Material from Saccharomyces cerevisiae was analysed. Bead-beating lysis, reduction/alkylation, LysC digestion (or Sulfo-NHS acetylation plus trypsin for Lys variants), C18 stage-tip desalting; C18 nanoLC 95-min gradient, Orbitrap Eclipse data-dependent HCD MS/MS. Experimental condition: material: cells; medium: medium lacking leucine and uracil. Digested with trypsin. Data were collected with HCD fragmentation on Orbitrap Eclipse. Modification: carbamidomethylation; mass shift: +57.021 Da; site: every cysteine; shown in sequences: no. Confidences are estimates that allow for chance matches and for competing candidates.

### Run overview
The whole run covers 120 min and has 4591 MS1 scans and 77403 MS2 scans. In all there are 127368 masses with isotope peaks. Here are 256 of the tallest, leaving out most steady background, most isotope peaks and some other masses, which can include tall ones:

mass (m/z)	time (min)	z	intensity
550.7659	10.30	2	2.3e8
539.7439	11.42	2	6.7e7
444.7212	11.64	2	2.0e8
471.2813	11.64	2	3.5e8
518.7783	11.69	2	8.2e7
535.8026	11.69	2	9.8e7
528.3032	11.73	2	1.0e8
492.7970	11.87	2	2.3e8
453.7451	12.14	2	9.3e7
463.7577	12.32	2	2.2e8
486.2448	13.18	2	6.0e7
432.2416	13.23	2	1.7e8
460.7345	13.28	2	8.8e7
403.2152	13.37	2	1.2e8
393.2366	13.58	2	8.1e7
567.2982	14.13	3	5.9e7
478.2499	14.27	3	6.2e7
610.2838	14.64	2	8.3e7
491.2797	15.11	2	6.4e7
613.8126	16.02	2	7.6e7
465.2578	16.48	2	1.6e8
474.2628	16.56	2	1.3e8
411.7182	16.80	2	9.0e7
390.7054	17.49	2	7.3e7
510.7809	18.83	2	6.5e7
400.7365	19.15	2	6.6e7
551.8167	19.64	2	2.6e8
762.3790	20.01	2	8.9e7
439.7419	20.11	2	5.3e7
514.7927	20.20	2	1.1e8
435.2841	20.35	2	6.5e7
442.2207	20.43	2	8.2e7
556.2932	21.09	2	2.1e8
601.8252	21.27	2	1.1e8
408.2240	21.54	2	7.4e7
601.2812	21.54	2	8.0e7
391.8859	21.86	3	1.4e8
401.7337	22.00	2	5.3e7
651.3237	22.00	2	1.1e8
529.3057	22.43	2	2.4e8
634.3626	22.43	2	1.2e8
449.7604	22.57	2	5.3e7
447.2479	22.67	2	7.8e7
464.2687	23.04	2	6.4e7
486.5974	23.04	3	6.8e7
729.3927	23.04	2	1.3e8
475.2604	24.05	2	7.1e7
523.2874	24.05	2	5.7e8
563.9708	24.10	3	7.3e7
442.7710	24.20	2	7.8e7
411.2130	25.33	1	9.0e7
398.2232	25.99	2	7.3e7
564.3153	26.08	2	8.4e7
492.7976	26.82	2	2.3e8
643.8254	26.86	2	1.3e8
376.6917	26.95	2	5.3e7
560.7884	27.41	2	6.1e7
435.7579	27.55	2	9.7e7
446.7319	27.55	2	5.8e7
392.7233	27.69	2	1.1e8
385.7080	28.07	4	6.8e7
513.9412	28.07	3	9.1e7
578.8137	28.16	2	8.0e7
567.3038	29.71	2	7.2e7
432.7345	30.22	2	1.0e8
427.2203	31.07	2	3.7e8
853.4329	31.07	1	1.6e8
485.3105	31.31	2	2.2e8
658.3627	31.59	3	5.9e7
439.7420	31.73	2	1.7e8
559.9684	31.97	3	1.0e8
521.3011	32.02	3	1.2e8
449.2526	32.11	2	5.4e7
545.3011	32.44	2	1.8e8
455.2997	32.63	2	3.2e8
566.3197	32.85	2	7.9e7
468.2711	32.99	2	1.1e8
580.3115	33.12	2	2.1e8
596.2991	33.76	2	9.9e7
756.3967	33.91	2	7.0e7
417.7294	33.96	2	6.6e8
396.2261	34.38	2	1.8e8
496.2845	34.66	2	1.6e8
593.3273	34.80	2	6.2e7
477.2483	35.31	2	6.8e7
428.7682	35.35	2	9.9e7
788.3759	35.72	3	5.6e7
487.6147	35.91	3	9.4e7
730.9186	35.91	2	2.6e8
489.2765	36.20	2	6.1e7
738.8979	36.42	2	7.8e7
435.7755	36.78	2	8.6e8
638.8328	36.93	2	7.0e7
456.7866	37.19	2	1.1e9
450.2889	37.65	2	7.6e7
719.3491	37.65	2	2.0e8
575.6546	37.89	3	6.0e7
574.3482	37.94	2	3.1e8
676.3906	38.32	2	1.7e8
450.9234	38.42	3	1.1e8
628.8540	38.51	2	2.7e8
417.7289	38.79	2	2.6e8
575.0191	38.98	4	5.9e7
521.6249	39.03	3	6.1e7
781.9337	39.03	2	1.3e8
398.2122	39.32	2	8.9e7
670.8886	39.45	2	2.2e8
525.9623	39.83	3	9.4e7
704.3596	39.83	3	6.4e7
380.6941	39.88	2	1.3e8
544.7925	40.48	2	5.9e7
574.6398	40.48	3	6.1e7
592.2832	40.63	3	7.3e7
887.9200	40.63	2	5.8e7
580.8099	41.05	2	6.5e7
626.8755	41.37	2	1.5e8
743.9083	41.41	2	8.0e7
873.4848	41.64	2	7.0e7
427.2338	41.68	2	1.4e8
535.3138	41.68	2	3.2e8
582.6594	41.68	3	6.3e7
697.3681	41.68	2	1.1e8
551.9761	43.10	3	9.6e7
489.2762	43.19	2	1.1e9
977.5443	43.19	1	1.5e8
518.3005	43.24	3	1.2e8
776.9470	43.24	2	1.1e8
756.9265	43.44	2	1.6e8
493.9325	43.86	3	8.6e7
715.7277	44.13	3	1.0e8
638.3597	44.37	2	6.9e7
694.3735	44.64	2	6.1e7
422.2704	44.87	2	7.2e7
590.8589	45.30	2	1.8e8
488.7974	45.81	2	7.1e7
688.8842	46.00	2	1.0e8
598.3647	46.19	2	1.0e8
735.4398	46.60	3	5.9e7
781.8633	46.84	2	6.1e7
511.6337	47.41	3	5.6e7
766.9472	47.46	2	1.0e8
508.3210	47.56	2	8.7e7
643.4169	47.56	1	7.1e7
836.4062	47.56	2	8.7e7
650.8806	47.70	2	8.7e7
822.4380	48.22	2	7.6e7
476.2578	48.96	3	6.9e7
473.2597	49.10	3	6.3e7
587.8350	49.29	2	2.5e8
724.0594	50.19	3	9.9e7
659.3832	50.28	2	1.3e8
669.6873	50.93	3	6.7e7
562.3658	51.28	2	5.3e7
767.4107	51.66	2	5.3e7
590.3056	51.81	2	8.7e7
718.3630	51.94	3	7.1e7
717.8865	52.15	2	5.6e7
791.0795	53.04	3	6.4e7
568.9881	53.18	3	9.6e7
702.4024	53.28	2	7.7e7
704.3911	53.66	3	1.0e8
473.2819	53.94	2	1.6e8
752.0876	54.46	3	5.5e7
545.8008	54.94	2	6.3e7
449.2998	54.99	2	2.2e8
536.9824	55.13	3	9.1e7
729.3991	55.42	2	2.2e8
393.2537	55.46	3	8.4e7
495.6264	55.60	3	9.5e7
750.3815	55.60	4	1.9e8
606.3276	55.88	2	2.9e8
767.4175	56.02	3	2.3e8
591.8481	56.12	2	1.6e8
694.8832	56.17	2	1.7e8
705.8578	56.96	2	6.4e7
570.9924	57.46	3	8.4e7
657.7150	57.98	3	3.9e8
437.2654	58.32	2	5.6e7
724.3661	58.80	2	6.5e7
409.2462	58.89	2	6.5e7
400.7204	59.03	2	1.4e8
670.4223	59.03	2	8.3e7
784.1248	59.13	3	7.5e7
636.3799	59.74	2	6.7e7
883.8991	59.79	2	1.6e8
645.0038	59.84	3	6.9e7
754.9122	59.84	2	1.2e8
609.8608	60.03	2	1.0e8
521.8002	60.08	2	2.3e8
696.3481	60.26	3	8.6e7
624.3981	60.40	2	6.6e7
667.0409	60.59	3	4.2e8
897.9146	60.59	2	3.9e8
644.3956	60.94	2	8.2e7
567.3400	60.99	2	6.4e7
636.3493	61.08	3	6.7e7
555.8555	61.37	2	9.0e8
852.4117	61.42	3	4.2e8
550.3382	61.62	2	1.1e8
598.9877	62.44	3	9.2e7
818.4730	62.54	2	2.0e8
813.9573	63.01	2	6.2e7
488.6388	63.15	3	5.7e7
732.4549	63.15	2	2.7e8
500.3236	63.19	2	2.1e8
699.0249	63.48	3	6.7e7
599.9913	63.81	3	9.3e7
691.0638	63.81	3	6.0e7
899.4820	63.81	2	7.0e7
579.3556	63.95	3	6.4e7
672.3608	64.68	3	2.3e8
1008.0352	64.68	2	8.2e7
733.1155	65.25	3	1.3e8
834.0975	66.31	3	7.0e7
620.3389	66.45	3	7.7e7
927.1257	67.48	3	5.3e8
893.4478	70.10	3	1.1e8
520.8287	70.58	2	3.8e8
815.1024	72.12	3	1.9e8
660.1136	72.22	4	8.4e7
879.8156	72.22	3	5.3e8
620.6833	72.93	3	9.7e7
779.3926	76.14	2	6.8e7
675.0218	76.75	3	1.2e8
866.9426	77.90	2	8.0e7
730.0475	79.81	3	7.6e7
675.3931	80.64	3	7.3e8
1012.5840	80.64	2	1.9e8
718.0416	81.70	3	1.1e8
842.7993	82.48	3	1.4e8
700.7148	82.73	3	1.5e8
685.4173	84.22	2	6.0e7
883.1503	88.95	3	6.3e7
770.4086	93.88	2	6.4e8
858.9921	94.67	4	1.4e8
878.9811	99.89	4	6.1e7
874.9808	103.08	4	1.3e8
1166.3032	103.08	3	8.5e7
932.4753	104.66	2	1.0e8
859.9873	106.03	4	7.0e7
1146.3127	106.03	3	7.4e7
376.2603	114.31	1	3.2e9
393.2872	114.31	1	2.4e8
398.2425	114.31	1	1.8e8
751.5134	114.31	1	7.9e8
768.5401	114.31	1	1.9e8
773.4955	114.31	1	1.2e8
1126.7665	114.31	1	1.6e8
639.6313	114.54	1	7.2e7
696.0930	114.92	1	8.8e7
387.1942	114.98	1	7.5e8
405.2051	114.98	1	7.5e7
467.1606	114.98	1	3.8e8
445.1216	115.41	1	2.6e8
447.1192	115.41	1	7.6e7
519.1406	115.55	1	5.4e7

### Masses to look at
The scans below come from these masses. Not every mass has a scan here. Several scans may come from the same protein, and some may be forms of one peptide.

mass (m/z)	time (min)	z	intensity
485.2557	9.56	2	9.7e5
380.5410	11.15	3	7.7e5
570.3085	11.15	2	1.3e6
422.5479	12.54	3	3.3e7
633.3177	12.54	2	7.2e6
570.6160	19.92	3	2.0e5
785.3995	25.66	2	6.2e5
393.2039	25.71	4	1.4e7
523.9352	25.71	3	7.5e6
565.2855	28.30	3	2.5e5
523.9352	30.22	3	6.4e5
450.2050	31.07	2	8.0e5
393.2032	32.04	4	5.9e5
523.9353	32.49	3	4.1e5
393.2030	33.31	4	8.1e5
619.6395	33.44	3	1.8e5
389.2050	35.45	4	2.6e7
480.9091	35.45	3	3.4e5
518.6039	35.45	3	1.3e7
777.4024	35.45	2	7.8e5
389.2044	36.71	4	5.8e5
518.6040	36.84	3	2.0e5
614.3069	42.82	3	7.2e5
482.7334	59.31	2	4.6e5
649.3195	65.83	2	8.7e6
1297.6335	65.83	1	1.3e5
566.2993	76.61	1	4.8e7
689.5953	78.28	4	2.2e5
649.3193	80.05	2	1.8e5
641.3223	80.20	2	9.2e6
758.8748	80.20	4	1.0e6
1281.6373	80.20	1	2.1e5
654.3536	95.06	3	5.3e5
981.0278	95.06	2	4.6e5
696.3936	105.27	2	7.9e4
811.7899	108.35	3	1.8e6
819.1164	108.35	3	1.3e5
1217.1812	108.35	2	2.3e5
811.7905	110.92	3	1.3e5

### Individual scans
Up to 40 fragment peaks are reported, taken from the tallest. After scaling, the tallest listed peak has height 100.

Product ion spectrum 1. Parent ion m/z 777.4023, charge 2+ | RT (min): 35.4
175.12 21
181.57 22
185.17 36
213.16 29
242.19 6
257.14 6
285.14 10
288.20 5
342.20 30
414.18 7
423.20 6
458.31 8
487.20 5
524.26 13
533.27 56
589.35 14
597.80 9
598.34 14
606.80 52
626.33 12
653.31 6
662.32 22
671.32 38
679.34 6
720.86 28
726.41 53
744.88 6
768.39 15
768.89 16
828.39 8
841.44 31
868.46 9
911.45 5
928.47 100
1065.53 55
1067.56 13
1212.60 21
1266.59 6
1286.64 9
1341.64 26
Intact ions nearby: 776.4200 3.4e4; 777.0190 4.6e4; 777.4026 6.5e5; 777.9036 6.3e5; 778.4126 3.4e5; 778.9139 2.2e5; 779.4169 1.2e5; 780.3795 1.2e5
Top candidate: IVEFHSDHMK(ac)IR
Assignment confidence: high, 99%
Protein: Pyruvate decarboxylase isozyme 1 (PDC1, P06169)
Ions assigned:
y1	175.12
a2	185.17
b2	213.16
internal FH-CO	257.14
internal FH	285.14
y2	288.20
b3	342.20
internal EFH	414.18
y3	458.31
internal FHSD	487.20
y8-H2O++	524.26
y8++	533.27
y4	589.35
y9-H2O++	597.80
a5	598.34
y9++	606.80
b5	626.33
y10-H2O++	662.32
y10++	671.32
y11++	720.86
y5	726.41
precursor-H2O++	768.39
precursor-NH3++	768.89
b7	828.39
y6	841.44
y7-NH3	911.45
y7	928.47
y8	1065.53
y9	1212.60
b10	1266.59
y10	1341.64

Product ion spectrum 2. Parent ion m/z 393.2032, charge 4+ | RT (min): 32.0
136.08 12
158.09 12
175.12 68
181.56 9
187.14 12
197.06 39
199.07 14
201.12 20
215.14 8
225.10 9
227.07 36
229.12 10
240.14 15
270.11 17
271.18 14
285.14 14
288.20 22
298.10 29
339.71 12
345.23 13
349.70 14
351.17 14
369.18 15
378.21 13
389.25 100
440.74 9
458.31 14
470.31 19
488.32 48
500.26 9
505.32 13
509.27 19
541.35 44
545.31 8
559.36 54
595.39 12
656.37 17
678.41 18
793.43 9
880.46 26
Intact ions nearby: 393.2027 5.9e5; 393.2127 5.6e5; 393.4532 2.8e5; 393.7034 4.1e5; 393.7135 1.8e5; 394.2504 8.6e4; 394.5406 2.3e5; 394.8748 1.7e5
Relative to scan 1, the neutral mass is about 15.99 Da heavier. Recurring here: that scan's y1, y2 and y3.
Top candidate: IVEFHSDHM(ox)K(ac)IR
Assignment confidence: low, 50%
Protein: Pyruvate decarboxylase isozyme 1 (PDC1, P06169), if the peptide is right
Ions assigned:
y1-NH3	158.09
y1	175.12
y2-NH3	271.18
y2	288.20
y3	458.31
y4-CH4SO	541.35
y5-CH4SO	678.41
y6-CH4SO	793.43
y7-CH4SO	880.46

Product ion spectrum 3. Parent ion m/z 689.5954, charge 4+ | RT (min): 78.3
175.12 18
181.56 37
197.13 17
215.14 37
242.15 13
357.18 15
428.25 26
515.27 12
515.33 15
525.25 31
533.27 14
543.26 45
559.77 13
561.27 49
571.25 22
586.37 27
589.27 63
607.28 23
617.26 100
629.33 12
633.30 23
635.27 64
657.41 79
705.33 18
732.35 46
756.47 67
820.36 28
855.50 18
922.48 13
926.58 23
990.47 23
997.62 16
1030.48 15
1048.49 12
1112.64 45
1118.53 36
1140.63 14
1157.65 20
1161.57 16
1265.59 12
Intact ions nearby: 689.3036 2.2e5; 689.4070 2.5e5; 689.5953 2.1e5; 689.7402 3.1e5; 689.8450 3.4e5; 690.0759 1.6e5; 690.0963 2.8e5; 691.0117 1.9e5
Top candidate: EIQGWDHLSLLPTFGAK(ac)DYETHR
Assignment confidence: fairly high, 90%
Protein: Pyruvate decarboxylase isozyme 1 (PDC1, P06169)
Ions assigned:
y1	175.12
a2	215.14
internal AK(ac)D	357.18
y9++	559.77
y10++	633.30
y5	705.33
y12++	732.35
y6	820.36
y7	990.47
b9-H2O	1048.49
y9	1118.53
b10-H2O	1161.57
y10	1265.59

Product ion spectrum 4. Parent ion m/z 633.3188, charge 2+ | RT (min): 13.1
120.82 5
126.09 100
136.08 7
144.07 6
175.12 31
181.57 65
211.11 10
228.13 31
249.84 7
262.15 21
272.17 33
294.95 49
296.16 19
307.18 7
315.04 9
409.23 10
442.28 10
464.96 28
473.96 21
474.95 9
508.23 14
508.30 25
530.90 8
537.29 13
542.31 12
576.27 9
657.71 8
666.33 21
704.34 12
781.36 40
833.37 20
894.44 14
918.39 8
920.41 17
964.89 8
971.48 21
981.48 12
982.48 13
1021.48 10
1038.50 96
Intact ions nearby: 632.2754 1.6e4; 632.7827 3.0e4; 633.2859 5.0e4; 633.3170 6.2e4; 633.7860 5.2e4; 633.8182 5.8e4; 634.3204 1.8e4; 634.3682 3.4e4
Top candidate: GK(ac)GSIDEQHPR
Assignment confidence: high, 99%
Protein: Pyruvate decarboxylase isozyme 1 (PDC1, P06169) (or a close relative)
Ions assigned:
Imm-K(ac)-NH3	126.09
y1	175.12
b2-NH3	211.11
b2	228.13
y2	272.17
y3	409.23
y4	537.29
y5	666.33
y6	781.36
y7	894.44
y8	981.48
y8 isotope	982.48
y9-NH3	1021.48
y9	1038.50

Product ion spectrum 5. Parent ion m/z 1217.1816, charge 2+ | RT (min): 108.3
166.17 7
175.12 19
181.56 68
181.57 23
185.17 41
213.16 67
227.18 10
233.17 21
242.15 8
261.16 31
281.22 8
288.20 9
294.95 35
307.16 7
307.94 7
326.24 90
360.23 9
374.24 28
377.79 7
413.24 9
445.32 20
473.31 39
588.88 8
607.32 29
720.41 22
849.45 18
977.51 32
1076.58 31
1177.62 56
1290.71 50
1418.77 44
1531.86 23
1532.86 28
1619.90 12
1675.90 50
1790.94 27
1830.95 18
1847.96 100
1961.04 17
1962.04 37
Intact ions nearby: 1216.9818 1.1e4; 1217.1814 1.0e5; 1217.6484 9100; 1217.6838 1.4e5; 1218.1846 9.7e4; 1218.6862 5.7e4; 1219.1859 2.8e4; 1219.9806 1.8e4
Top candidate: VILFIGDGSLQLTVQEISTMIR
Assignment confidence: high, 99%
Protein: Pyruvate decarboxylase isozyme 1 (PDC1, P06169) (or a close relative)
Ions assigned:
y1	175.12
a2	185.17
b2	213.16
internal IL	227.18
internal LF-CO	233.17
internal LQ	242.15
internal LF	261.16
y2	288.20
b3	326.24
internal ILF	374.24
a4	445.32
b4	473.31
y5	607.32
y6	720.41
y7	849.45
y8	977.51
y9	1076.58
y10	1177.62
y11	1290.71
y12	1418.77
y13	1531.86
y13 isotope	1532.86
y15	1675.90
y16	1790.94
y17-NH3	1830.95
y17	1847.96
y18	1961.04
y18 isotope	1962.04

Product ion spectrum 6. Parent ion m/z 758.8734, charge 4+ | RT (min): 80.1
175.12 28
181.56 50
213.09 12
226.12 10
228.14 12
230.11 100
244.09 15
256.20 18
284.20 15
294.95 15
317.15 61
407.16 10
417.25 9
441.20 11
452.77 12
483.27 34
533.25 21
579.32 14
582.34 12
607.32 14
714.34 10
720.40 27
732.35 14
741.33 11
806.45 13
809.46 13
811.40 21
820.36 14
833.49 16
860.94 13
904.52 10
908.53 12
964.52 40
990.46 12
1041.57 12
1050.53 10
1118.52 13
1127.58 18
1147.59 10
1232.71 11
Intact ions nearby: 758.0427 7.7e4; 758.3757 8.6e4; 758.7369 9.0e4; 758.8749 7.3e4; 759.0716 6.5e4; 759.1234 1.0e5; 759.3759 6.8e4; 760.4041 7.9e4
Relative to scan 3, this peptide measures about 277.11 Da heavier. Recurring here: that scan's y1, y6, y7, y9 and y12++.
Top candidate: YNEIQGWDHLSLLPTFGAK(ac)DYETHR
Assignment confidence: fairly high, 90%
Protein: Pyruvate decarboxylase isozyme 1 (PDC1, P06169)
Ions assigned:
y1	175.12
b3	407.16
y12++	732.35
y6	820.36
y7	990.46
y9	1118.52

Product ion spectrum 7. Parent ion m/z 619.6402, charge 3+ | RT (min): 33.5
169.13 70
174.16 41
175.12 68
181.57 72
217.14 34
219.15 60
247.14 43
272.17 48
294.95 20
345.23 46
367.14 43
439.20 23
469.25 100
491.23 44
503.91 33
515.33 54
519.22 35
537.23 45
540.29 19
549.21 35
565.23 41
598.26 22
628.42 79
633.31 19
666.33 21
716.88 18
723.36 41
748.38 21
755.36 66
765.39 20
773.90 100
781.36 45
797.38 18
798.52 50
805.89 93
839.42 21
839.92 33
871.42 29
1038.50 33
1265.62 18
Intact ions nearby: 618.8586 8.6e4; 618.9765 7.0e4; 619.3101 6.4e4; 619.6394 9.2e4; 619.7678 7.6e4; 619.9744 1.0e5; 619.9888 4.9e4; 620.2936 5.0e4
Compared with scan 4, this peptide measures about 591.28 Da heavier. Shared peaks include that scan's y1, y2, y5, y6 and y9.
Top candidate: FVTPM(ox)GK(ac)GSIDEQHPR
Assignment confidence: high, 98%
Protein: Pyruvate decarboxylase isozyme 1 (PDC1, P06169)
Ions assigned:
y1	175.12
a2	219.15
b2	247.14
y2	272.17
y13+++	503.91
y5	666.33
y13-CH4SO++	723.36
y13++	755.36
y6	781.36
y9	1038.50
y11	1265.62

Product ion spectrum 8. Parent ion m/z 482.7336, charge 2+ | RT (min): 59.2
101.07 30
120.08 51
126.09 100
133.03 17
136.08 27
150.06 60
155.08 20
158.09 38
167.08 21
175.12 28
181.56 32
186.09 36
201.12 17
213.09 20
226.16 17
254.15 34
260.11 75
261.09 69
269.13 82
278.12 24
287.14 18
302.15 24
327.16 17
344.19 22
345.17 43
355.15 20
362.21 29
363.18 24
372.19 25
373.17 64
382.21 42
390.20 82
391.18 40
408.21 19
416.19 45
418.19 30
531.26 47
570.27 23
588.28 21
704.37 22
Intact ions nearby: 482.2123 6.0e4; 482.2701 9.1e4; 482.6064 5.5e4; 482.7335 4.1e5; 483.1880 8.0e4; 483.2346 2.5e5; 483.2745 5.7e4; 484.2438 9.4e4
Top candidate: NATFPGVQM
Assignment confidence: high, 99%
Protein: Pyruvate decarboxylase isozyme 1 (PDC1, P06169) (or a close relative)
Ions assigned:
Imm-Q	101.07
Imm-F	120.08
y1	150.06
a2	158.09
b2	186.09
internal PGV	254.15
y2-H2O	260.11
y2-NH3	261.09
b3-H2O	269.13
y2	278.12
b3	287.14
internal FPG	302.15
internal PGVQ	382.21
b4-H2O	416.19
b5	531.26
b6-H2O	570.27
b6	588.28

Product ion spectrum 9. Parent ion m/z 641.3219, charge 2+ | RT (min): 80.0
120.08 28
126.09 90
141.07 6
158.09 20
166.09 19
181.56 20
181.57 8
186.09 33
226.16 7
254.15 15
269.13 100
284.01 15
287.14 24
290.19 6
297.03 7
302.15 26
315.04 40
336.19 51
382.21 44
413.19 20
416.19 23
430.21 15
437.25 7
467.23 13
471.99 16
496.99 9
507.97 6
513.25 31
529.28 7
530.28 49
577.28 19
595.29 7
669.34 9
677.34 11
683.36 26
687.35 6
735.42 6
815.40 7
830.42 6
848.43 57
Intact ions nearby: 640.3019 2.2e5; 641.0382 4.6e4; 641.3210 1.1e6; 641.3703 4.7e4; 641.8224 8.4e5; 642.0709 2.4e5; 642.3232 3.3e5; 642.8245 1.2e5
Compared with scan 8, this peptide measures about 317.18 Da heavier. The peaks in common include scan 8's b2 and b3. Moved by the same mass: that scan's y1 to 467.23 (y3 here), y2 to 595.29 (y4 here).
Top candidate: NATFPGVQMK(ac)F
Assignment confidence: high, 99%
Protein: Pyruvate decarboxylase isozyme 1 (PDC1, P06169) (or a close relative)
Ions assigned:
Imm-F	120.08
Imm-K(ac)-NH3	126.09
a2	158.09
y1	166.09
b2	186.09
internal PGV	254.15
b3-H2O	269.13
b3	287.14
internal MK(ac)	302.15
y2	336.19
internal PGVQ	382.21
b4-H2O	416.19
internal QMK(ac)	430.21
y3	467.23
b5-H2O	513.25
internal VQMK(ac)	529.28
y4-H2O	577.28
y4	595.29
b7-H2O	669.34
internal PGVQMK(ac)	683.36
b7	687.35
b8	815.40
y7	848.43

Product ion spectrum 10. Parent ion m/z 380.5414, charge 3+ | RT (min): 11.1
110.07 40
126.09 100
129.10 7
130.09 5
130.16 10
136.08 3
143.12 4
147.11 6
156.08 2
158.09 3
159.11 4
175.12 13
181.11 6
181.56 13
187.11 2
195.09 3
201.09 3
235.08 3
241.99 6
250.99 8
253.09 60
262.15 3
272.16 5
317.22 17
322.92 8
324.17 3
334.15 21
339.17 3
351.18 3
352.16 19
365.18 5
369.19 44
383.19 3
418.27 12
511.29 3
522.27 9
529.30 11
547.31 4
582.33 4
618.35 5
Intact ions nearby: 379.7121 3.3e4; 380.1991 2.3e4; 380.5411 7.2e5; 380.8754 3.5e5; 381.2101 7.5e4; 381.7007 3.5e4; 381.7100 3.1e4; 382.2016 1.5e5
Top candidate: HDVK(ac)AETK(ac)K
Assignment confidence: fairly high, 90%
Protein: Pyruvate decarboxylase isozyme 1 (PDC1, P06169) (or a close relative)
Ions assigned:
Imm-H	110.07
Imm-K(ac)-NH3	126.09
y1-H2O	129.10
y1-NH3	130.09
Imm-K(ac)	143.12
y1	147.11
y2++	159.11
internal AE	201.09
b2-H2O	235.08
b2	253.09
internal TK(ac)	272.16
y2	317.22
a3	324.17
b3-H2O	334.15
b3	352.16
y3	418.27
b4	522.27
y4-H2O	529.30
y4	547.31
y5	618.35

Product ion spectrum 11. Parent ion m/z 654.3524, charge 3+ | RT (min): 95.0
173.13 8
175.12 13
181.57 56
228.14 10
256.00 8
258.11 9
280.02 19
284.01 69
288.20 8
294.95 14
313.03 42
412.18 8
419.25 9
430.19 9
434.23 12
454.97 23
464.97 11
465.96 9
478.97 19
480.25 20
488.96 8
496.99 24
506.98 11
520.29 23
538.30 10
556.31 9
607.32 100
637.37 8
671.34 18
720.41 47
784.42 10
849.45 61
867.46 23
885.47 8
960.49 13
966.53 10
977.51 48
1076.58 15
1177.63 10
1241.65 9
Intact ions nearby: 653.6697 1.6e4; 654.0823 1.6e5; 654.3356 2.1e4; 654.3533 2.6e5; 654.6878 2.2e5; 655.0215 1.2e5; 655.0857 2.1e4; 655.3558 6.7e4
Relative to scan 5, the neutral mass is about 472.31 Da lighter. Recurring here: that scan's y1, y2, y5, y6, y7, y8, y9 and y10.
Top candidate: IGDGSLQLTVQEISTMIR
Assignment confidence: high, 99%
Protein: Pyruvate decarboxylase isozyme 1 (PDC1, P06169) (or a close relative)
Ions assigned:
y1	175.12
internal VQ	228.14
internal QE	258.11
y2	288.20
b5-H2O	412.18
y3	419.25
b5	430.19
y8-H2O++	480.25
y4	520.29
y5	607.32
b7	671.34
y6	720.41
b8	784.42
y7	849.45
b9-H2O	867.46
b9	885.47
y8-NH3	960.49
b10-H2O	966.53
y8	977.51
y9	1076.58
y10	1177.63
b12	1241.65

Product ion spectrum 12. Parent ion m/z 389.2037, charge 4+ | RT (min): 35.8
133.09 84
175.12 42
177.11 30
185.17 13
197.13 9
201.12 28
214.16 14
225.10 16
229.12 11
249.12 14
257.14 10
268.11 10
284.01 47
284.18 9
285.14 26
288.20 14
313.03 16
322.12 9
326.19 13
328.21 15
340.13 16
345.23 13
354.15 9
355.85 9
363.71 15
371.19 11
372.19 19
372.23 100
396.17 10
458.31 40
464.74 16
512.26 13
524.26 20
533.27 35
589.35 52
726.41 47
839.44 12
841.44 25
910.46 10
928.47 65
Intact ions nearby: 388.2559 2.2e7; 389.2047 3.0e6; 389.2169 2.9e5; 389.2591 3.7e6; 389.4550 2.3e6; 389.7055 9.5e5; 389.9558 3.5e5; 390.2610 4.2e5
The same neutral mass as scan 1, at another charge and at about the same time. Recurring here: scan 1's y1, y2, y3, y4, y5, y6, y7 and y8++.
Top candidate: IVEFHSDHMK(ac)IR
Assignment confidence: high, 99%
Protein: Pyruvate decarboxylase isozyme 1 (PDC1, P06169)
Ions assigned:
y1	175.12
a2	185.17
internal VE-CO	201.12
internal HS	225.10
internal VE	229.12
internal FH-CO	257.14
internal FH	285.14
y2	288.20
internal HSD-H2O	322.12
internal HSD	340.13
y8+++	355.85
y5++	363.71
y3	458.31
y7++	464.74
y8-H2O++	524.26
y8++	533.27
y4	589.35
y5	726.41
y6	841.44
y7-H2O	910.46
y7	928.47

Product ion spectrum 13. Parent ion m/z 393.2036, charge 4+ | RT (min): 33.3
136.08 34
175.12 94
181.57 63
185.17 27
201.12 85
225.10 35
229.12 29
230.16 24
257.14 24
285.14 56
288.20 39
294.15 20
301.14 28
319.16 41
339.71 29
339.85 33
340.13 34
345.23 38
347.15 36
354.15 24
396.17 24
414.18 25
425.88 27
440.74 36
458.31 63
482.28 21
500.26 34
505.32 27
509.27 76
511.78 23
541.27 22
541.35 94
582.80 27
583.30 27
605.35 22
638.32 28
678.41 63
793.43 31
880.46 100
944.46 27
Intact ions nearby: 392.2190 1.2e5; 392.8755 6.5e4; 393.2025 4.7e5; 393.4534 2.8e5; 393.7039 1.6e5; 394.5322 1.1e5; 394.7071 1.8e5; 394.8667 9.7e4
Compared with scan 1, the neutral mass is about 16.00 Da heavier. The peaks in common include that scan's y1, y2 and y3. Shifted by that mass, divided by the ion's charge: that scan's y4 to 605.35, y7 to 944.46, y8++ to 541.27.
Top candidate: IVEFHSDHM(ox)K(ac)IR
Assignment confidence: high, 99%
Protein: Pyruvate decarboxylase isozyme 1 (PDC1, P06169)
Ions assigned:
y1	175.12
a2	185.17
y2	288.20
y3	458.31
y8-CH4SO++	509.27
y8++	541.27
y4-CH4SO	541.35
y4	605.35
y5-CH4SO	678.41
y6-CH4SO	793.43
y7-CH4SO	880.46
y7	944.46

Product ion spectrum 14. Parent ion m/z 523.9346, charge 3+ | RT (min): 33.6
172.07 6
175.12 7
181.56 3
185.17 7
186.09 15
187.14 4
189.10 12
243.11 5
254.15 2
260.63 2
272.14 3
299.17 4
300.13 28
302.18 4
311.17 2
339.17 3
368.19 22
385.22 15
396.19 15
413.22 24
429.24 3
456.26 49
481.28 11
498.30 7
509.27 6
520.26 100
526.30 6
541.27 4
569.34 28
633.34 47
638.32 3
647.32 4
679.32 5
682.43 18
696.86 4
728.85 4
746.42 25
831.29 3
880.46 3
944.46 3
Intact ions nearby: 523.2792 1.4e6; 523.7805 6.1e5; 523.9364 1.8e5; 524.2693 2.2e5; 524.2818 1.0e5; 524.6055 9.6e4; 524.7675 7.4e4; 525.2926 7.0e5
The same neutral mass as scan 13, at another charge and at about the same time. The peaks in common include scan 13's y1, y7 and y8++.
Top candidate: IVEFHSDHM(ox)K(ac)IR
Assignment confidence: medium, 70%
Protein: Pyruvate decarboxylase isozyme 1 (PDC1, P06169), if the peptide is right
Ions assigned:
y1	175.12
a2	185.17
y8++	541.27
y10-CH4SO++	647.32
y10++	679.32
y11-CH4SO++	696.86
y11++	728.85
y7-CH4SO	880.46
y7	944.46

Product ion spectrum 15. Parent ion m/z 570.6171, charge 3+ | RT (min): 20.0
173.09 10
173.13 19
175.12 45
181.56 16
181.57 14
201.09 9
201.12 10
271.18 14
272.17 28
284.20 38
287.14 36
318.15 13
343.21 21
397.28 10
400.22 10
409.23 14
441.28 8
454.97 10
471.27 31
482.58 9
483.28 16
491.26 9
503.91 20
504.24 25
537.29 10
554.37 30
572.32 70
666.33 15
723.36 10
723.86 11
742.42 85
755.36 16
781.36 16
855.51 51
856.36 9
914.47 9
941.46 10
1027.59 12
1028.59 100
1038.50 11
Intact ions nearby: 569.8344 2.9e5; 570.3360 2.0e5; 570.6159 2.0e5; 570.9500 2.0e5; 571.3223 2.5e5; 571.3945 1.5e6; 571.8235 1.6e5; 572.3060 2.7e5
Against scan 7, the neutral mass is about 147.07 Da lighter. The peaks in common include scan 7's y1, y2, y5, y6, y9, y13++ and y13+++.
Top candidate: VTPM(ox)GK(ac)GSIDEQHPR
Assignment confidence: high, 99%
Protein: Pyruvate decarboxylase isozyme 1 (PDC1, P06169)
Ions assigned:
a2	173.13
y1	175.12
b2	201.12
y2	272.17
y3	409.23
y13+++	503.91
y13+++ isotope	504.24
y4	537.29
y5	666.33
y13-CH4SO++	723.36
y13-CH4SO++ isotope	723.86
y13++	755.36
y6	781.36
y9	1038.50

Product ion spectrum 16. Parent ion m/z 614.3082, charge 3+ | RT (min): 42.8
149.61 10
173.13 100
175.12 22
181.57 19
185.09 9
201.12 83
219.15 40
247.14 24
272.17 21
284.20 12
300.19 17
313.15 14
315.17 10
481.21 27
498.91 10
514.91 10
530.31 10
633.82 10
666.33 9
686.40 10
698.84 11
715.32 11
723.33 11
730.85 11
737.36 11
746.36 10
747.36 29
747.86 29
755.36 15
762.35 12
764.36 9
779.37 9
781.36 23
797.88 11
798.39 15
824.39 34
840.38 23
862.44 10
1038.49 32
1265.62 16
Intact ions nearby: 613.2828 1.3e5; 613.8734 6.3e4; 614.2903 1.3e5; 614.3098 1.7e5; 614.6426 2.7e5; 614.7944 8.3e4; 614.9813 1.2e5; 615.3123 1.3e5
Against scan 7, the neutral mass is about 16.00 Da lighter. Shared peaks include that scan's b2, y1, y2, y5, y6, y9 and y11. Shifted by that mass, divided by the ion's charge: that scan's y13++ to 747.36.
Top candidate: FVTPMGK(ac)GSIDEQHPR
Assignment confidence: high, 99%
Protein: Pyruvate decarboxylase isozyme 1 (PDC1, P06169)
Ions assigned:
y1	175.12
a2	219.15
b2	247.14
y2	272.17
internal K(ac)GS	315.17
y5	666.33
y12++	698.84
y13++	747.36
y13++ isotope	747.86
y6	781.36
y14++	797.88
y14++ isotope	798.39
y9	1038.49
y11	1265.62

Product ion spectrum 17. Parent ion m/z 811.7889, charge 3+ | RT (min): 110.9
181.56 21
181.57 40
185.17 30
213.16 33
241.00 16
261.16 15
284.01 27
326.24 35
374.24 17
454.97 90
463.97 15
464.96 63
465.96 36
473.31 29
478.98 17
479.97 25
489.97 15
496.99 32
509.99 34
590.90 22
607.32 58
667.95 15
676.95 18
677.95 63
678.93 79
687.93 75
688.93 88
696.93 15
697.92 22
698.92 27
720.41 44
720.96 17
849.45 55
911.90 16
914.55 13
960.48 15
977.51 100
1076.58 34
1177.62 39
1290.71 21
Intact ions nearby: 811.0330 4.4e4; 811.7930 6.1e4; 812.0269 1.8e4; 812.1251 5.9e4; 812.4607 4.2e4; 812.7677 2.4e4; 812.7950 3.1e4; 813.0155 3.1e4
Same neutral mass as scan 5, at another charge, but 3 min later. Shared peaks include scan 5's b4, y5, y6, y7, y8, y9, y10 and y11.
Top candidate: VILFIGDGSLQLTVQEISTMIR
Assignment confidence: fairly high, 90%
Protein: Pyruvate decarboxylase isozyme 1 (PDC1, P06169) (or a close relative)
Ions assigned:
a2	185.17
b2	213.16
b3	326.24
internal ILF	374.24
b4	473.31
y5	607.32
y6	720.41
y7	849.45
y8-NH3	960.48
y8	977.51
y9	1076.58
y10	1177.62
y11	1290.71

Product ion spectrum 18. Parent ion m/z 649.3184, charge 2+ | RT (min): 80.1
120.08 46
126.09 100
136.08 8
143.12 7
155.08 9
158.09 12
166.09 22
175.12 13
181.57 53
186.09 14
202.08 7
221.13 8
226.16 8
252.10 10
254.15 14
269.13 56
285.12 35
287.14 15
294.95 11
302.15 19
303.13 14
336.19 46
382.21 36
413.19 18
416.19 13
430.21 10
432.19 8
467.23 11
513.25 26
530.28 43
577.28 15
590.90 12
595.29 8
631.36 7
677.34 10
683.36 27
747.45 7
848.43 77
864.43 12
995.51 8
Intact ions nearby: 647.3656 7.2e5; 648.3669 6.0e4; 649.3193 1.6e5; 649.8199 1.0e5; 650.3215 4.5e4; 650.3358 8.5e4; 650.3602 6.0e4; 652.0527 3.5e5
Relative to scan 9, the neutral mass is about 15.99 Da heavier. Recurring here: scan 9's b2, b3, y1, y2, y3 and y4. Moved by the same mass: scan 9's y7 to 864.43.
Top candidate: NATFP(ox)GVQMK(ac)F
Assignment confidence: fairly high, 95%
Protein: Pyruvate decarboxylase isozyme 1 (PDC1, P06169) (or a close relative)
Ions assigned:
Imm-F	120.08
Imm-K(ac)-NH3	126.09
Imm-K(ac)	143.12
a2	158.09
y1	166.09
b2	186.09
b3-H2O	269.13
b3	287.14
y2	336.19
b4-H2O	416.19
internal QMK(ac)	430.21
y3	467.23
y4-H2O	577.28
y4	595.29
y7	864.43

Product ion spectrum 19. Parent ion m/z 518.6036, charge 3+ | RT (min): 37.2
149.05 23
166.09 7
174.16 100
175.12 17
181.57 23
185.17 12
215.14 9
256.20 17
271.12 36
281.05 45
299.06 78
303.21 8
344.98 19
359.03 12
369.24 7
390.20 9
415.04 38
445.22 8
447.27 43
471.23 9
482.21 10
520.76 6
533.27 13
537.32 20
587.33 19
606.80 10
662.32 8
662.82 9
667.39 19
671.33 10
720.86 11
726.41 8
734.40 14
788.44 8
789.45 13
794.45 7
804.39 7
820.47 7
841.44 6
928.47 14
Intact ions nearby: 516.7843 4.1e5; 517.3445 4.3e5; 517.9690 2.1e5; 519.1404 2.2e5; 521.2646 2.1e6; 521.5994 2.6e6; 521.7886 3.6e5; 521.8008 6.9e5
Same neutral mass as scan 1, in a different charge state, but 2 min later. Shared peaks include scan 1's y1, y5, y6, y7, y8++, y9++, y10++ and y11++.
Top candidate: IVEFHSDHMK(ac)IR
Assignment confidence: high, 99%
Protein: Pyruvate decarboxylase isozyme 1 (PDC1, P06169)
Ions assigned:
y1	175.12
a2	185.17
y8++	533.27
y9++	606.80
y10-H2O++	662.32
y10-H2O++ isotope	662.82
y10++	671.33
y11++	720.86
y5	726.41
y6	841.44
y7	928.47

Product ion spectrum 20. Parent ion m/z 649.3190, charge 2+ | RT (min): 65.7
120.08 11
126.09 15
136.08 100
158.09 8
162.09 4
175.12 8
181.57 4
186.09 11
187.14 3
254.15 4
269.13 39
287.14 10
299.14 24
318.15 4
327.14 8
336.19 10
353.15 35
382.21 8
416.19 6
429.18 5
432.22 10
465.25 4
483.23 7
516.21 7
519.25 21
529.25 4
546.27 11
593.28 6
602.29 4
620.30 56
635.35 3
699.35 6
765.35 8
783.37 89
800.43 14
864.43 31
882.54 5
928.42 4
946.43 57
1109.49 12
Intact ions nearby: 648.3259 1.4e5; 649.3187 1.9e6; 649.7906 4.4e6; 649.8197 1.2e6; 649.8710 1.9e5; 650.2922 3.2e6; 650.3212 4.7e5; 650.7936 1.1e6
Same precursor as scan 18, but 14 min earlier. A modification may sit on another residue here, which would move the fragments between the two sites. Recurring here: that scan's b2, b3, y2 and y7.
Top candidate: NATFPGVQM(ox)K(ac)F
Assignment confidence: high, 99%
Protein: Pyruvate decarboxylase isozyme 1 (PDC1, P06169) (or a close relative)
Ions assigned:
Imm-F	120.08
Imm-K(ac)-NH3	126.09
a2	158.09
b2	186.09
b3-H2O	269.13
b3	287.14
y2	336.19
b4-H2O	416.19
y3	483.23
y4-H2O	593.28
y7-CH4SO	800.43
y7	864.43

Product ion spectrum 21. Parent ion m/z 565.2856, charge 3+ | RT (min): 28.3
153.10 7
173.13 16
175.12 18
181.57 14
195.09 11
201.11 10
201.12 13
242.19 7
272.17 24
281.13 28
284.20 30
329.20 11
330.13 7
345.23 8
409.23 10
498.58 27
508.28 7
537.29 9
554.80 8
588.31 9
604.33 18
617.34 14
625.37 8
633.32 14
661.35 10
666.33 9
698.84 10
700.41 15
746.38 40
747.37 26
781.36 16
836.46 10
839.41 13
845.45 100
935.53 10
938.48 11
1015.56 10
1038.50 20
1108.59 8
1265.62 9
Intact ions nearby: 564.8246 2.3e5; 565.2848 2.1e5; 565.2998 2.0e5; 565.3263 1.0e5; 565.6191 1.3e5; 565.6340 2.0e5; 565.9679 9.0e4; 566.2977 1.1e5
Against scan 15, this peptide measures about 15.99 Da lighter. The peaks in common include scan 15's b2, y1, y2, y3, y4, y5, y6 and y9. Moved by the same mass, divided by the ion's charge: scan 15's y13+++ to 498.58.
Top candidate: VTPMGK(ac)GSIDEQHPR
Assignment confidence: high, 99%
Protein: Pyruvate decarboxylase isozyme 1 (PDC1, P06169)
Ions assigned:
a2	173.13
y1	175.12
b2	201.12
y2	272.17
y3	409.23
y13+++	498.58
y4	537.29
y11++	633.32
y5	666.33
y12++	698.84
y6	781.36
y9	1038.50
y11	1265.62

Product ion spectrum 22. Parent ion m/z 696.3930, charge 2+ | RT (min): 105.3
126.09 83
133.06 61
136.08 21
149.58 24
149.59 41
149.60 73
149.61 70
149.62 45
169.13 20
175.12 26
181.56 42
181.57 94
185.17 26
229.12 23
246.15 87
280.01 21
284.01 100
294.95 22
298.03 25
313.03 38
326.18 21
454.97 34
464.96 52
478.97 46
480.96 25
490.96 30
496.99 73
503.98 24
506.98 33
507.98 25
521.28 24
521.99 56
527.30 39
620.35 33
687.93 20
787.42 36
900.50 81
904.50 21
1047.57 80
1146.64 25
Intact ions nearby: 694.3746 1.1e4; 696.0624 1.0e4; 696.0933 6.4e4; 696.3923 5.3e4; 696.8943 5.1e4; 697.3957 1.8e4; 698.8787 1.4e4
Top candidate: WGLK(ac)PYIFVLN
Assignment confidence: low, 45%
Other candidates: WGLK(ac)PYLFVLN [low, 45%]; (ac)-WGLKPYIFVLN [very low, 5%]
Protein: Pyruvate decarboxylase isozyme 1 (PDC1, P06169) (or a close relative)
Ions assigned (best match):
Imm-K(ac)-NH3	126.09
y1	133.06
Imm-Y	136.08
y2-NH3	229.12
y2	246.15
internal PYIF	521.28
b4	527.30
internal PYIFV	620.35
b6	787.42
b7	900.50
b8	1047.57
b9	1146.64

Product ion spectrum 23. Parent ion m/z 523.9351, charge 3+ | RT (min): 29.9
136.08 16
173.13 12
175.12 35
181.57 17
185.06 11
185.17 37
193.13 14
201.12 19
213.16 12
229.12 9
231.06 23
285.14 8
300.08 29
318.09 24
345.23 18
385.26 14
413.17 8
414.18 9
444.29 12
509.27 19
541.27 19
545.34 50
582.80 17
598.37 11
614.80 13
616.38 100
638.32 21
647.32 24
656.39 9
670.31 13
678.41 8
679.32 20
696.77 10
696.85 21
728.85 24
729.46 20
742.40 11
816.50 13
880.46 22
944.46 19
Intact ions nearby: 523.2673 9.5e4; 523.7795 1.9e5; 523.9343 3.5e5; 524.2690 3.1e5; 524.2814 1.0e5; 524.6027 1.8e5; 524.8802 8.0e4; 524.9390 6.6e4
The same neutral mass as scan 13, in a different charge state, but 3 min earlier. Shared peaks include scan 13's y1, y7 and y8++.
Top candidate: IVEFHSDHM(ox)K(ac)IR
Assignment confidence: high, 98%
Protein: Pyruvate decarboxylase isozyme 1 (PDC1, P06169)
Ions assigned:
y1	175.12
a2	185.17
b2	213.16
internal EFH	414.18
y8-CH4SO++	509.27
y8++	541.27
y9-CH4SO++	582.80
y9++	614.80
y10-CH4SO++	647.32
y10-H2O++	670.31
y5-CH4SO	678.41
y10++	679.32
y11-CH4SO++	696.85
y11++	728.85
y5	742.40
y7-CH4SO	880.46
y7	944.46

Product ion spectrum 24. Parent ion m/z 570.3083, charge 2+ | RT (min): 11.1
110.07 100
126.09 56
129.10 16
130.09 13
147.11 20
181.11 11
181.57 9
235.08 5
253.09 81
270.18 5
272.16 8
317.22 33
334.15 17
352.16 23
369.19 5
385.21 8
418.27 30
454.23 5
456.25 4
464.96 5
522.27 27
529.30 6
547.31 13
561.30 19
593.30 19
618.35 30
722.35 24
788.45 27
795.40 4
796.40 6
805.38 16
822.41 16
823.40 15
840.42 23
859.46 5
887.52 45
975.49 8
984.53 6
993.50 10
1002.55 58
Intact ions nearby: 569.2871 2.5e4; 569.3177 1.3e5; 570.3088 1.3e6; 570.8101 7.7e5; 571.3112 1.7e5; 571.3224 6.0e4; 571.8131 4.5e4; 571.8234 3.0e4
The same neutral mass as scan 10, at another charge and at about the same time. Shared peaks include scan 10's b2, b3, b4, y1, y2, y3, y4 and y5.
Top candidate: HDVK(ac)AETK(ac)K
Assignment confidence: fairly high, 90%
Protein: Pyruvate decarboxylase isozyme 1 (PDC1, P06169) (or a close relative)
Ions assigned:
Imm-H	110.07
Imm-K(ac)-NH3	126.09
y1-H2O	129.10
y1-NH3	130.09
y1	147.11
b2-H2O	235.08
b2	253.09
internal VK(ac)	270.18
internal TK(ac)	272.16
y2	317.22
b3-H2O	334.15
b3	352.16
internal DVK(ac)	385.21
y3	418.27
internal DVK(ac)A	456.25
b4	522.27
y4-H2O	529.30
y4	547.31
precursor-H2O++	561.30
b5	593.30
y5	618.35
b6	722.35
y6	788.45
a7	795.40
b7-H2O	805.38
b7	823.40
y7	887.52
b8-H2O	975.49
y8-H2O	984.53
b8	993.50
y8	1002.55

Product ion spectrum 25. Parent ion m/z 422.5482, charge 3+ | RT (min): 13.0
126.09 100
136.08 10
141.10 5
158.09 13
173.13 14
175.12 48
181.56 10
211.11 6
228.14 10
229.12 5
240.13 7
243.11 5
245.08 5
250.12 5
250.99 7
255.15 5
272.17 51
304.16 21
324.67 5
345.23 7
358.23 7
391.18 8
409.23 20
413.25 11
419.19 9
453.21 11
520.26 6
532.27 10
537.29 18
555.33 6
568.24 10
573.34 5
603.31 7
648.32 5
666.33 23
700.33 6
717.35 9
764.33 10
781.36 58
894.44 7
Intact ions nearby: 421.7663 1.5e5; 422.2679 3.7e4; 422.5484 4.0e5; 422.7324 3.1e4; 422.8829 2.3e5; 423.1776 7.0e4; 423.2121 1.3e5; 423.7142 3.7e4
Same neutral mass as scan 4, at another charge and at about the same time. Shared peaks include that scan's b2, y1, y2, y3, y4, y5, y6 and y7.
Top candidate: GK(ac)GSIDEQHPR
Assignment confidence: high, 98%
Protein: Pyruvate decarboxylase isozyme 1 (PDC1, P06169) (or a close relative)
Ions assigned:
Imm-K(ac)-NH3	126.09
y1-NH3	158.09
y1	175.12
b2-NH3	211.11
b2	228.14
internal ID	229.12
internal DE	245.08
y2-NH3	255.15
y2	272.17
y5-H2O++	324.67
y6++	391.18
y3	409.23
y4-NH3	520.26
y4	537.29
y5-H2O	648.32
y5	666.33
y6-NH3	764.33
y6	781.36
y7	894.44

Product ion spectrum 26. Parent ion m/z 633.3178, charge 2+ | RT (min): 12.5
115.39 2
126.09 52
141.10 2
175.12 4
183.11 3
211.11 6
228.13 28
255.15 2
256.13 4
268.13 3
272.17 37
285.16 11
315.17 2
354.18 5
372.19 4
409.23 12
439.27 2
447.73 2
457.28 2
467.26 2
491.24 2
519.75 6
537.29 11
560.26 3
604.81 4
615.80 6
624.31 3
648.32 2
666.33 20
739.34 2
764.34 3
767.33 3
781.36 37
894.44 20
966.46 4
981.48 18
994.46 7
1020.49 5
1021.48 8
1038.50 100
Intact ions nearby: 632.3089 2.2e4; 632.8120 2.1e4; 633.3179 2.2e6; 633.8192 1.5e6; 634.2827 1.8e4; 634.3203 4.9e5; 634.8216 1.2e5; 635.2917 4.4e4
The same neutral mass as scan 25, at another charge. The peaks in common include scan 25's b2, y1, y2, y3, y4, y5, y6 and y7.
Top candidate: GK(ac)GSIDEQHPR
Assignment confidence: high, 99%
Protein: Pyruvate decarboxylase isozyme 1 (PDC1, P06169) (or a close relative)
Ions assigned:
Imm-K(ac)-NH3	126.09
y1	175.12
b2-NH3	211.11
b2	228.13
y2-NH3	255.15
b3-NH3	268.13
y2	272.17
b3	285.16
internal K(ac)GS	315.17
b4-H2O	354.18
b4	372.19
y3	409.23
y7++	447.73
b5-H2O	467.26
y8++	491.24
y9++	519.75
y4	537.29
y10++	604.81
precursor-H2O++	624.31
y5-H2O	648.32
y5	666.33
y6-NH3	764.34
y6	781.36
y7	894.44
a9	966.46
y8	981.48
b9	994.46
y9-H2O	1020.49
y9-NH3	1021.48
y9	1038.50

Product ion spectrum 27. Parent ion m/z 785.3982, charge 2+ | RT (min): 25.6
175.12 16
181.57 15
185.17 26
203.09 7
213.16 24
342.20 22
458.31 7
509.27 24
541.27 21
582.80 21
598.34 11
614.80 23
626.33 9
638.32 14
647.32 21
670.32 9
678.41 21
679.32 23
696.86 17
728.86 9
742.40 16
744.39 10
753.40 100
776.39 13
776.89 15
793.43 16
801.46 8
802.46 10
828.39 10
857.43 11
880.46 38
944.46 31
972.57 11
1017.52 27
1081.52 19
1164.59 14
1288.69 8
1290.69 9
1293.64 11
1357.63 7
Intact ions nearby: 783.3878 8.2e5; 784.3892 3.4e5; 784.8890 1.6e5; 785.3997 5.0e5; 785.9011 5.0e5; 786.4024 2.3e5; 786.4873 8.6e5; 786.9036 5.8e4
Same neutral mass as scan 23, at another charge, but 4 min earlier. The peaks in common include that scan's b2, y1, y5, y7, y8++, y9++, y10++ and y11++.
Top candidate: IVEFHSDHM(ox)K(ac)IR
Assignment confidence: high, 98%
Protein: Pyruvate decarboxylase isozyme 1 (PDC1, P06169)
Ions assigned:
y1	175.12
a2	185.17
b2	213.16
b3	342.20
y3	458.31
y8-CH4SO++	509.27
y8++	541.27
y9-CH4SO++	582.80
a5	598.34
y9++	614.80
b5	626.33
y10-CH4SO++	647.32
y10-H2O++	670.32
y5-CH4SO	678.41
y10++	679.32
y11-CH4SO++	696.86
y11++	728.86
y5	742.40
precursor-CH4SO++	753.40
precursor-H2O++	776.39
precursor-H2O++ isotope	776.89
y6-CH4SO	793.43
b7	828.39
y6	857.43
y7-CH4SO	880.46
y7	944.46
y8-CH4SO	1017.52
y8	1081.52
y9-CH4SO	1164.59
y10-CH4SO	1293.64
y10	1357.63

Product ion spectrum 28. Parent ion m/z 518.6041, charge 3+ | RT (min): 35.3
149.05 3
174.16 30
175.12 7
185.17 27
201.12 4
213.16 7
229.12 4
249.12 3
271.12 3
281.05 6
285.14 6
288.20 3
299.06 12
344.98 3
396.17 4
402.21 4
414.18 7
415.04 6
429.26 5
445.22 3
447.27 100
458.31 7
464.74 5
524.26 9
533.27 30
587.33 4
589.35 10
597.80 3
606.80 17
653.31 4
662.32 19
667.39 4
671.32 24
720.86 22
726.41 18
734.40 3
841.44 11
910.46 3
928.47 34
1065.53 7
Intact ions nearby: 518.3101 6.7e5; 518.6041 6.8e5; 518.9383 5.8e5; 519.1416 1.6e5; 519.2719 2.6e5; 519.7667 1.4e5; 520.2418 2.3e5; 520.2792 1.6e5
Same neutral mass as scan 1, in a different charge state and at about the same time. Recurring here: that scan's y5, y6, y7, y8, y8++, y9++, y10++ and y11++.
Top candidate: IVEFHSDHMK(ac)IR
Assignment confidence: high, 99%
Protein: Pyruvate decarboxylase isozyme 1 (PDC1, P06169)
Ions assigned:
y1	175.12
a2	185.17
internal VE-CO	201.12
b2	213.16
internal VE	229.12
internal FH	285.14
y2	288.20
internal EFH-H2O	396.17
internal EFH	414.18
y3	458.31
y7++	464.74
y8-H2O++	524.26
y8++	533.27
y4	589.35
y9-H2O++	597.80
y9++	606.80
y10-H2O++	662.32
y10++	671.32
y11++	720.86
y5	726.41
y6	841.44
y7-H2O	910.46
y7	928.47
y8	1065.53

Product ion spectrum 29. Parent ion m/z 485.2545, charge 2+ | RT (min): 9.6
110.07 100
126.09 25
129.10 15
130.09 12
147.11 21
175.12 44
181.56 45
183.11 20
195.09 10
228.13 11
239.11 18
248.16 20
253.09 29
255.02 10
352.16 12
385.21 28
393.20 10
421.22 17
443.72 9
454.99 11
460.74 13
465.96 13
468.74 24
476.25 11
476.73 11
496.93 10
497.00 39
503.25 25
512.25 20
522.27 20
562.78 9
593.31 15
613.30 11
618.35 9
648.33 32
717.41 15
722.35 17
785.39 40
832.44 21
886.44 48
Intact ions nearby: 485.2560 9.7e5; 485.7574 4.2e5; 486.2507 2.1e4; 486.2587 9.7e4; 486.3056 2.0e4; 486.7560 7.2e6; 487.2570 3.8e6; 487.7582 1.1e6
Relative to scan 24, this peptide measures about 170.11 Da lighter. Recurring here: that scan's b2, b3, b4, b5, b6 and y1. Moved by the same mass: that scan's y3 to 248.16 (y2 here), y6 to 618.35 (y5 here), y7 to 717.41 (y6 here), y8 to 832.44 (y7 here).
Top candidate: HDVK(ac)AETK
Assignment confidence: high, 99%
Protein: Pyruvate decarboxylase isozyme 1 (PDC1, P06169) (or a close relative)
Ions assigned:
Imm-H	110.07
Imm-K(ac)-NH3	126.09
y1-H2O	129.10
y1-NH3	130.09
y1	147.11
y2	248.16
b2	253.09
b3	352.16
internal DVK(ac)	385.21
precursor-H2O++	476.25
b4	522.27
b5	593.31
y5	618.35
y6	717.41
b6	722.35
y7	832.44

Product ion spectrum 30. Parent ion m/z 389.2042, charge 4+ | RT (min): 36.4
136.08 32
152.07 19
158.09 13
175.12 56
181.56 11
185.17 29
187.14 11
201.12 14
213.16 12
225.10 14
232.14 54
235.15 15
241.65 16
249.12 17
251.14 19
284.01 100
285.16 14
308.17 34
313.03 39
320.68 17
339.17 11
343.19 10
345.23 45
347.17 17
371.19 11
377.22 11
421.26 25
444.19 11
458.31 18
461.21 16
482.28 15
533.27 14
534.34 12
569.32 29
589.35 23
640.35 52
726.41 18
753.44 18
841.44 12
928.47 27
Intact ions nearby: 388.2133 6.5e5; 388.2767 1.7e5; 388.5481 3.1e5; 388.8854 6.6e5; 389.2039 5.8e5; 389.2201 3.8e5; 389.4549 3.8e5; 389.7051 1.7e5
The same neutral mass as scan 19, at another charge. Shared peaks include scan 19's y1, y5, y6, y7 and y8++.
Top candidate: IVEFHSDHMK(ac)IR
Assignment confidence: high, 98%
Protein: Pyruvate decarboxylase isozyme 1 (PDC1, P06169)
Ions assigned:
y1-NH3	158.09
y1	175.12
a2	185.17
b2	213.16
y3	458.31
y8++	533.27
y4	589.35
y5	726.41
y6	841.44
y7	928.47

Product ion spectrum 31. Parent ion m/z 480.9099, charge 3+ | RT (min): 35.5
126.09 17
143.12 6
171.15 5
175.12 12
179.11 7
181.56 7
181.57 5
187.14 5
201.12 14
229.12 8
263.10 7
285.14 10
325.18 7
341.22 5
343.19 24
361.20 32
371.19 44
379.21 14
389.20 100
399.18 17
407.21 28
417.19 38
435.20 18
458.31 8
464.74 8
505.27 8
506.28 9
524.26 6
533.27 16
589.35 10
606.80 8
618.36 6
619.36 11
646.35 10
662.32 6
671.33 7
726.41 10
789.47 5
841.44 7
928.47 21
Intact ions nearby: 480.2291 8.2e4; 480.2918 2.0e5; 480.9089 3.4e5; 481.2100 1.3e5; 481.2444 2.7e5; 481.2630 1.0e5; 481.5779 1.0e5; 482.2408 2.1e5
Against scan 12, this peptide measures about 113.08 Da lighter. The two peak together, so the shorter may have broken off the longer in the ion source. Shared peaks include that scan's y1, y3, y4, y5, y6, y7, y7++ and y8++.
Top candidate: VEFHSDHMK(ac)IR
Assignment confidence: high, 99%
Protein: Pyruvate decarboxylase isozyme 1 (PDC1, P06169)
Ions assigned:
Imm-K(ac)-NH3	126.09
Imm-K(ac)	143.12
y1	175.12
a2	201.12
b2	229.12
y3	458.31
y7++	464.74
y8-H2O++	524.26
y8++	533.27
y4	589.35
y9++	606.80
y10-H2O++	662.32
y10++	671.33
y5	726.41
y6	841.44
y7	928.47

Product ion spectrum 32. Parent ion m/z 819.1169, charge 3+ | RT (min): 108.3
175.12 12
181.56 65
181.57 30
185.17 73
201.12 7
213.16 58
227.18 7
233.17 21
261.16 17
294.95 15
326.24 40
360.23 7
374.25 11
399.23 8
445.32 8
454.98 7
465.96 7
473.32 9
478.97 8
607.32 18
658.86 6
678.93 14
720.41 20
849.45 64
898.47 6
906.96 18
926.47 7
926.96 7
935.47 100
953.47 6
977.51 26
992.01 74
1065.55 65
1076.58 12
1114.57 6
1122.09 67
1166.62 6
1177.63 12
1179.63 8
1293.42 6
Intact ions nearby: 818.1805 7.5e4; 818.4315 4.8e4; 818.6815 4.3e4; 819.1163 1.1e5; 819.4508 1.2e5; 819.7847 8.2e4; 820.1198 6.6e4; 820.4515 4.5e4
Against scan 5, the neutral mass is about 21.98 Da heavier. Recurring here: that scan's b4, y1, y5, y6, y7, y8, y9 and y10.
Top candidate: VILFIGDGSLQLTVQEISTMIR, carrying a sodium ion in place of a proton (+21.982 Da) at an undetermined site
Assignment confidence: fairly high, 90%
Protein: Pyruvate decarboxylase isozyme 1 (PDC1, P06169) (or a close relative)
Ions assigned:
y1	175.12
a2	185.17
internal SL	201.12
b2	213.16
internal IL	227.18
internal LF-CO	233.17
internal LF	261.16
b3	326.24
internal ILF	374.25
a4	445.32
b4	473.32
y5	607.32
y6	720.41
y7	849.45
y16++	906.96
y17-H2O++	926.47
y17-NH3++	926.96
y17++	935.47
y8	977.51
y18++	992.01
y19++	1065.55
y9	1076.58
y20++	1122.09
y10	1177.63

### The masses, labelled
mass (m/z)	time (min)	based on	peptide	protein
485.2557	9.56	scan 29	HDVK(ac)AETK	PDC1 (or a close relative)
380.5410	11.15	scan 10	HDVK(ac)AETK(ac)K	PDC1 (or a close relative)
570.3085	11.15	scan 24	HDVK(ac)AETK(ac)K	PDC1 (or a close relative)
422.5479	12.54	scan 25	GK(ac)GSIDEQHPR	PDC1 (or a close relative)
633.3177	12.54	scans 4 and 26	GK(ac)GSIDEQHPR	PDC1 (or a close relative)
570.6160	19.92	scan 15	VTPM(ox)GK(ac)GSIDEQHPR	PDC1
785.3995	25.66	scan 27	IVEFHSDHM(ox)K(ac)IR	PDC1
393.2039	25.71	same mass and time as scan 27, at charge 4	IVEFHSDHM(ox)K(ac)IR	PDC1
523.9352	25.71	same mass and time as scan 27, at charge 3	IVEFHSDHM(ox)K(ac)IR	PDC1
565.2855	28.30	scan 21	VTPMGK(ac)GSIDEQHPR	PDC1
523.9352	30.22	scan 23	IVEFHSDHM(ox)K(ac)IR	PDC1
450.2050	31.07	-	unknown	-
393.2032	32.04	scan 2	IVEFHSDHM(ox)K(ac)IR (uncertain)	PDC1, if the peptide is right
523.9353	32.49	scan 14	IVEFHSDHM(ox)K(ac)IR (uncertain)	PDC1, if the peptide is right
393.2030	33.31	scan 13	IVEFHSDHM(ox)K(ac)IR	PDC1
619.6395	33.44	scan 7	FVTPM(ox)GK(ac)GSIDEQHPR	PDC1
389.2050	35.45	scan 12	IVEFHSDHMK(ac)IR	PDC1
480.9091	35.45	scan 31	VEFHSDHMK(ac)IR	PDC1
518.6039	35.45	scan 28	IVEFHSDHMK(ac)IR	PDC1
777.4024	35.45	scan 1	IVEFHSDHMK(ac)IR	PDC1
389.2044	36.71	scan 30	IVEFHSDHMK(ac)IR	PDC1
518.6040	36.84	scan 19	IVEFHSDHMK(ac)IR	PDC1
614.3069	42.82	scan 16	FVTPMGK(ac)GSIDEQHPR	PDC1
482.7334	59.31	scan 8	NATFPGVQM	PDC1 (or a close relative)
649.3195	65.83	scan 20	NATFPGVQM(ox)K(ac)F	PDC1 (or a close relative)
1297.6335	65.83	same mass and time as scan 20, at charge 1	NATFPGVQM(ox)K(ac)F	PDC1 (or a close relative)
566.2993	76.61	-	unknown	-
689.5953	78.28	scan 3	EIQGWDHLSLLPTFGAK(ac)DYETHR	PDC1
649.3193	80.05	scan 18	NATFP(ox)GVQMK(ac)F	PDC1 (or a close relative)
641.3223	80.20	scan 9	NATFPGVQMK(ac)F	PDC1 (or a close relative)
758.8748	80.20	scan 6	YNEIQGWDHLSLLPTFGAK(ac)DYETHR	PDC1
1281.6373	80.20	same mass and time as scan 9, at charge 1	NATFPGVQMK(ac)F	PDC1 (or a close relative)
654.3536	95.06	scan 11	IGDGSLQLTVQEISTMIR	PDC1 (or a close relative)
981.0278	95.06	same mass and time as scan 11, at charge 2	IGDGSLQLTVQEISTMIR	PDC1 (or a close relative)
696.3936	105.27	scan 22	WGLK(ac)PYIFVLN (site uncertain)	PDC1 (or a close relative)
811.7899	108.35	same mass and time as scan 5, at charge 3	VILFIGDGSLQLTVQEISTMIR	PDC1 (or a close relative)
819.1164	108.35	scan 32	VILFIGDGSLQLTVQEISTMIR + a sodium ion in place of a proton (+21.982 Da) (site open)	PDC1 (or a close relative)
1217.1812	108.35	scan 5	VILFIGDGSLQLTVQEISTMIR	PDC1 (or a close relative)
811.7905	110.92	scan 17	VILFIGDGSLQLTVQEISTMIR	PDC1 (or a close relative)

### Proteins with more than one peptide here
- Scans 1, 3, 4, 5, 6, 7, 8, 9, 10, 11, 12, 13, 15, 16, 17, 18, 19, 20, 21, 22, 23, 24, 25, 26, 27, 28, 29, 30, 31 and 32: 14 peptides of Pyruvate decarboxylase isozyme 1 (PDC1, P06169). These scans cover residues 225-233, 243-258, 306-328, 438-470 and 487-511 of its 563 residues. 8 of the peptides could also come from a close relative. Scans 2 and 14 may belong here too.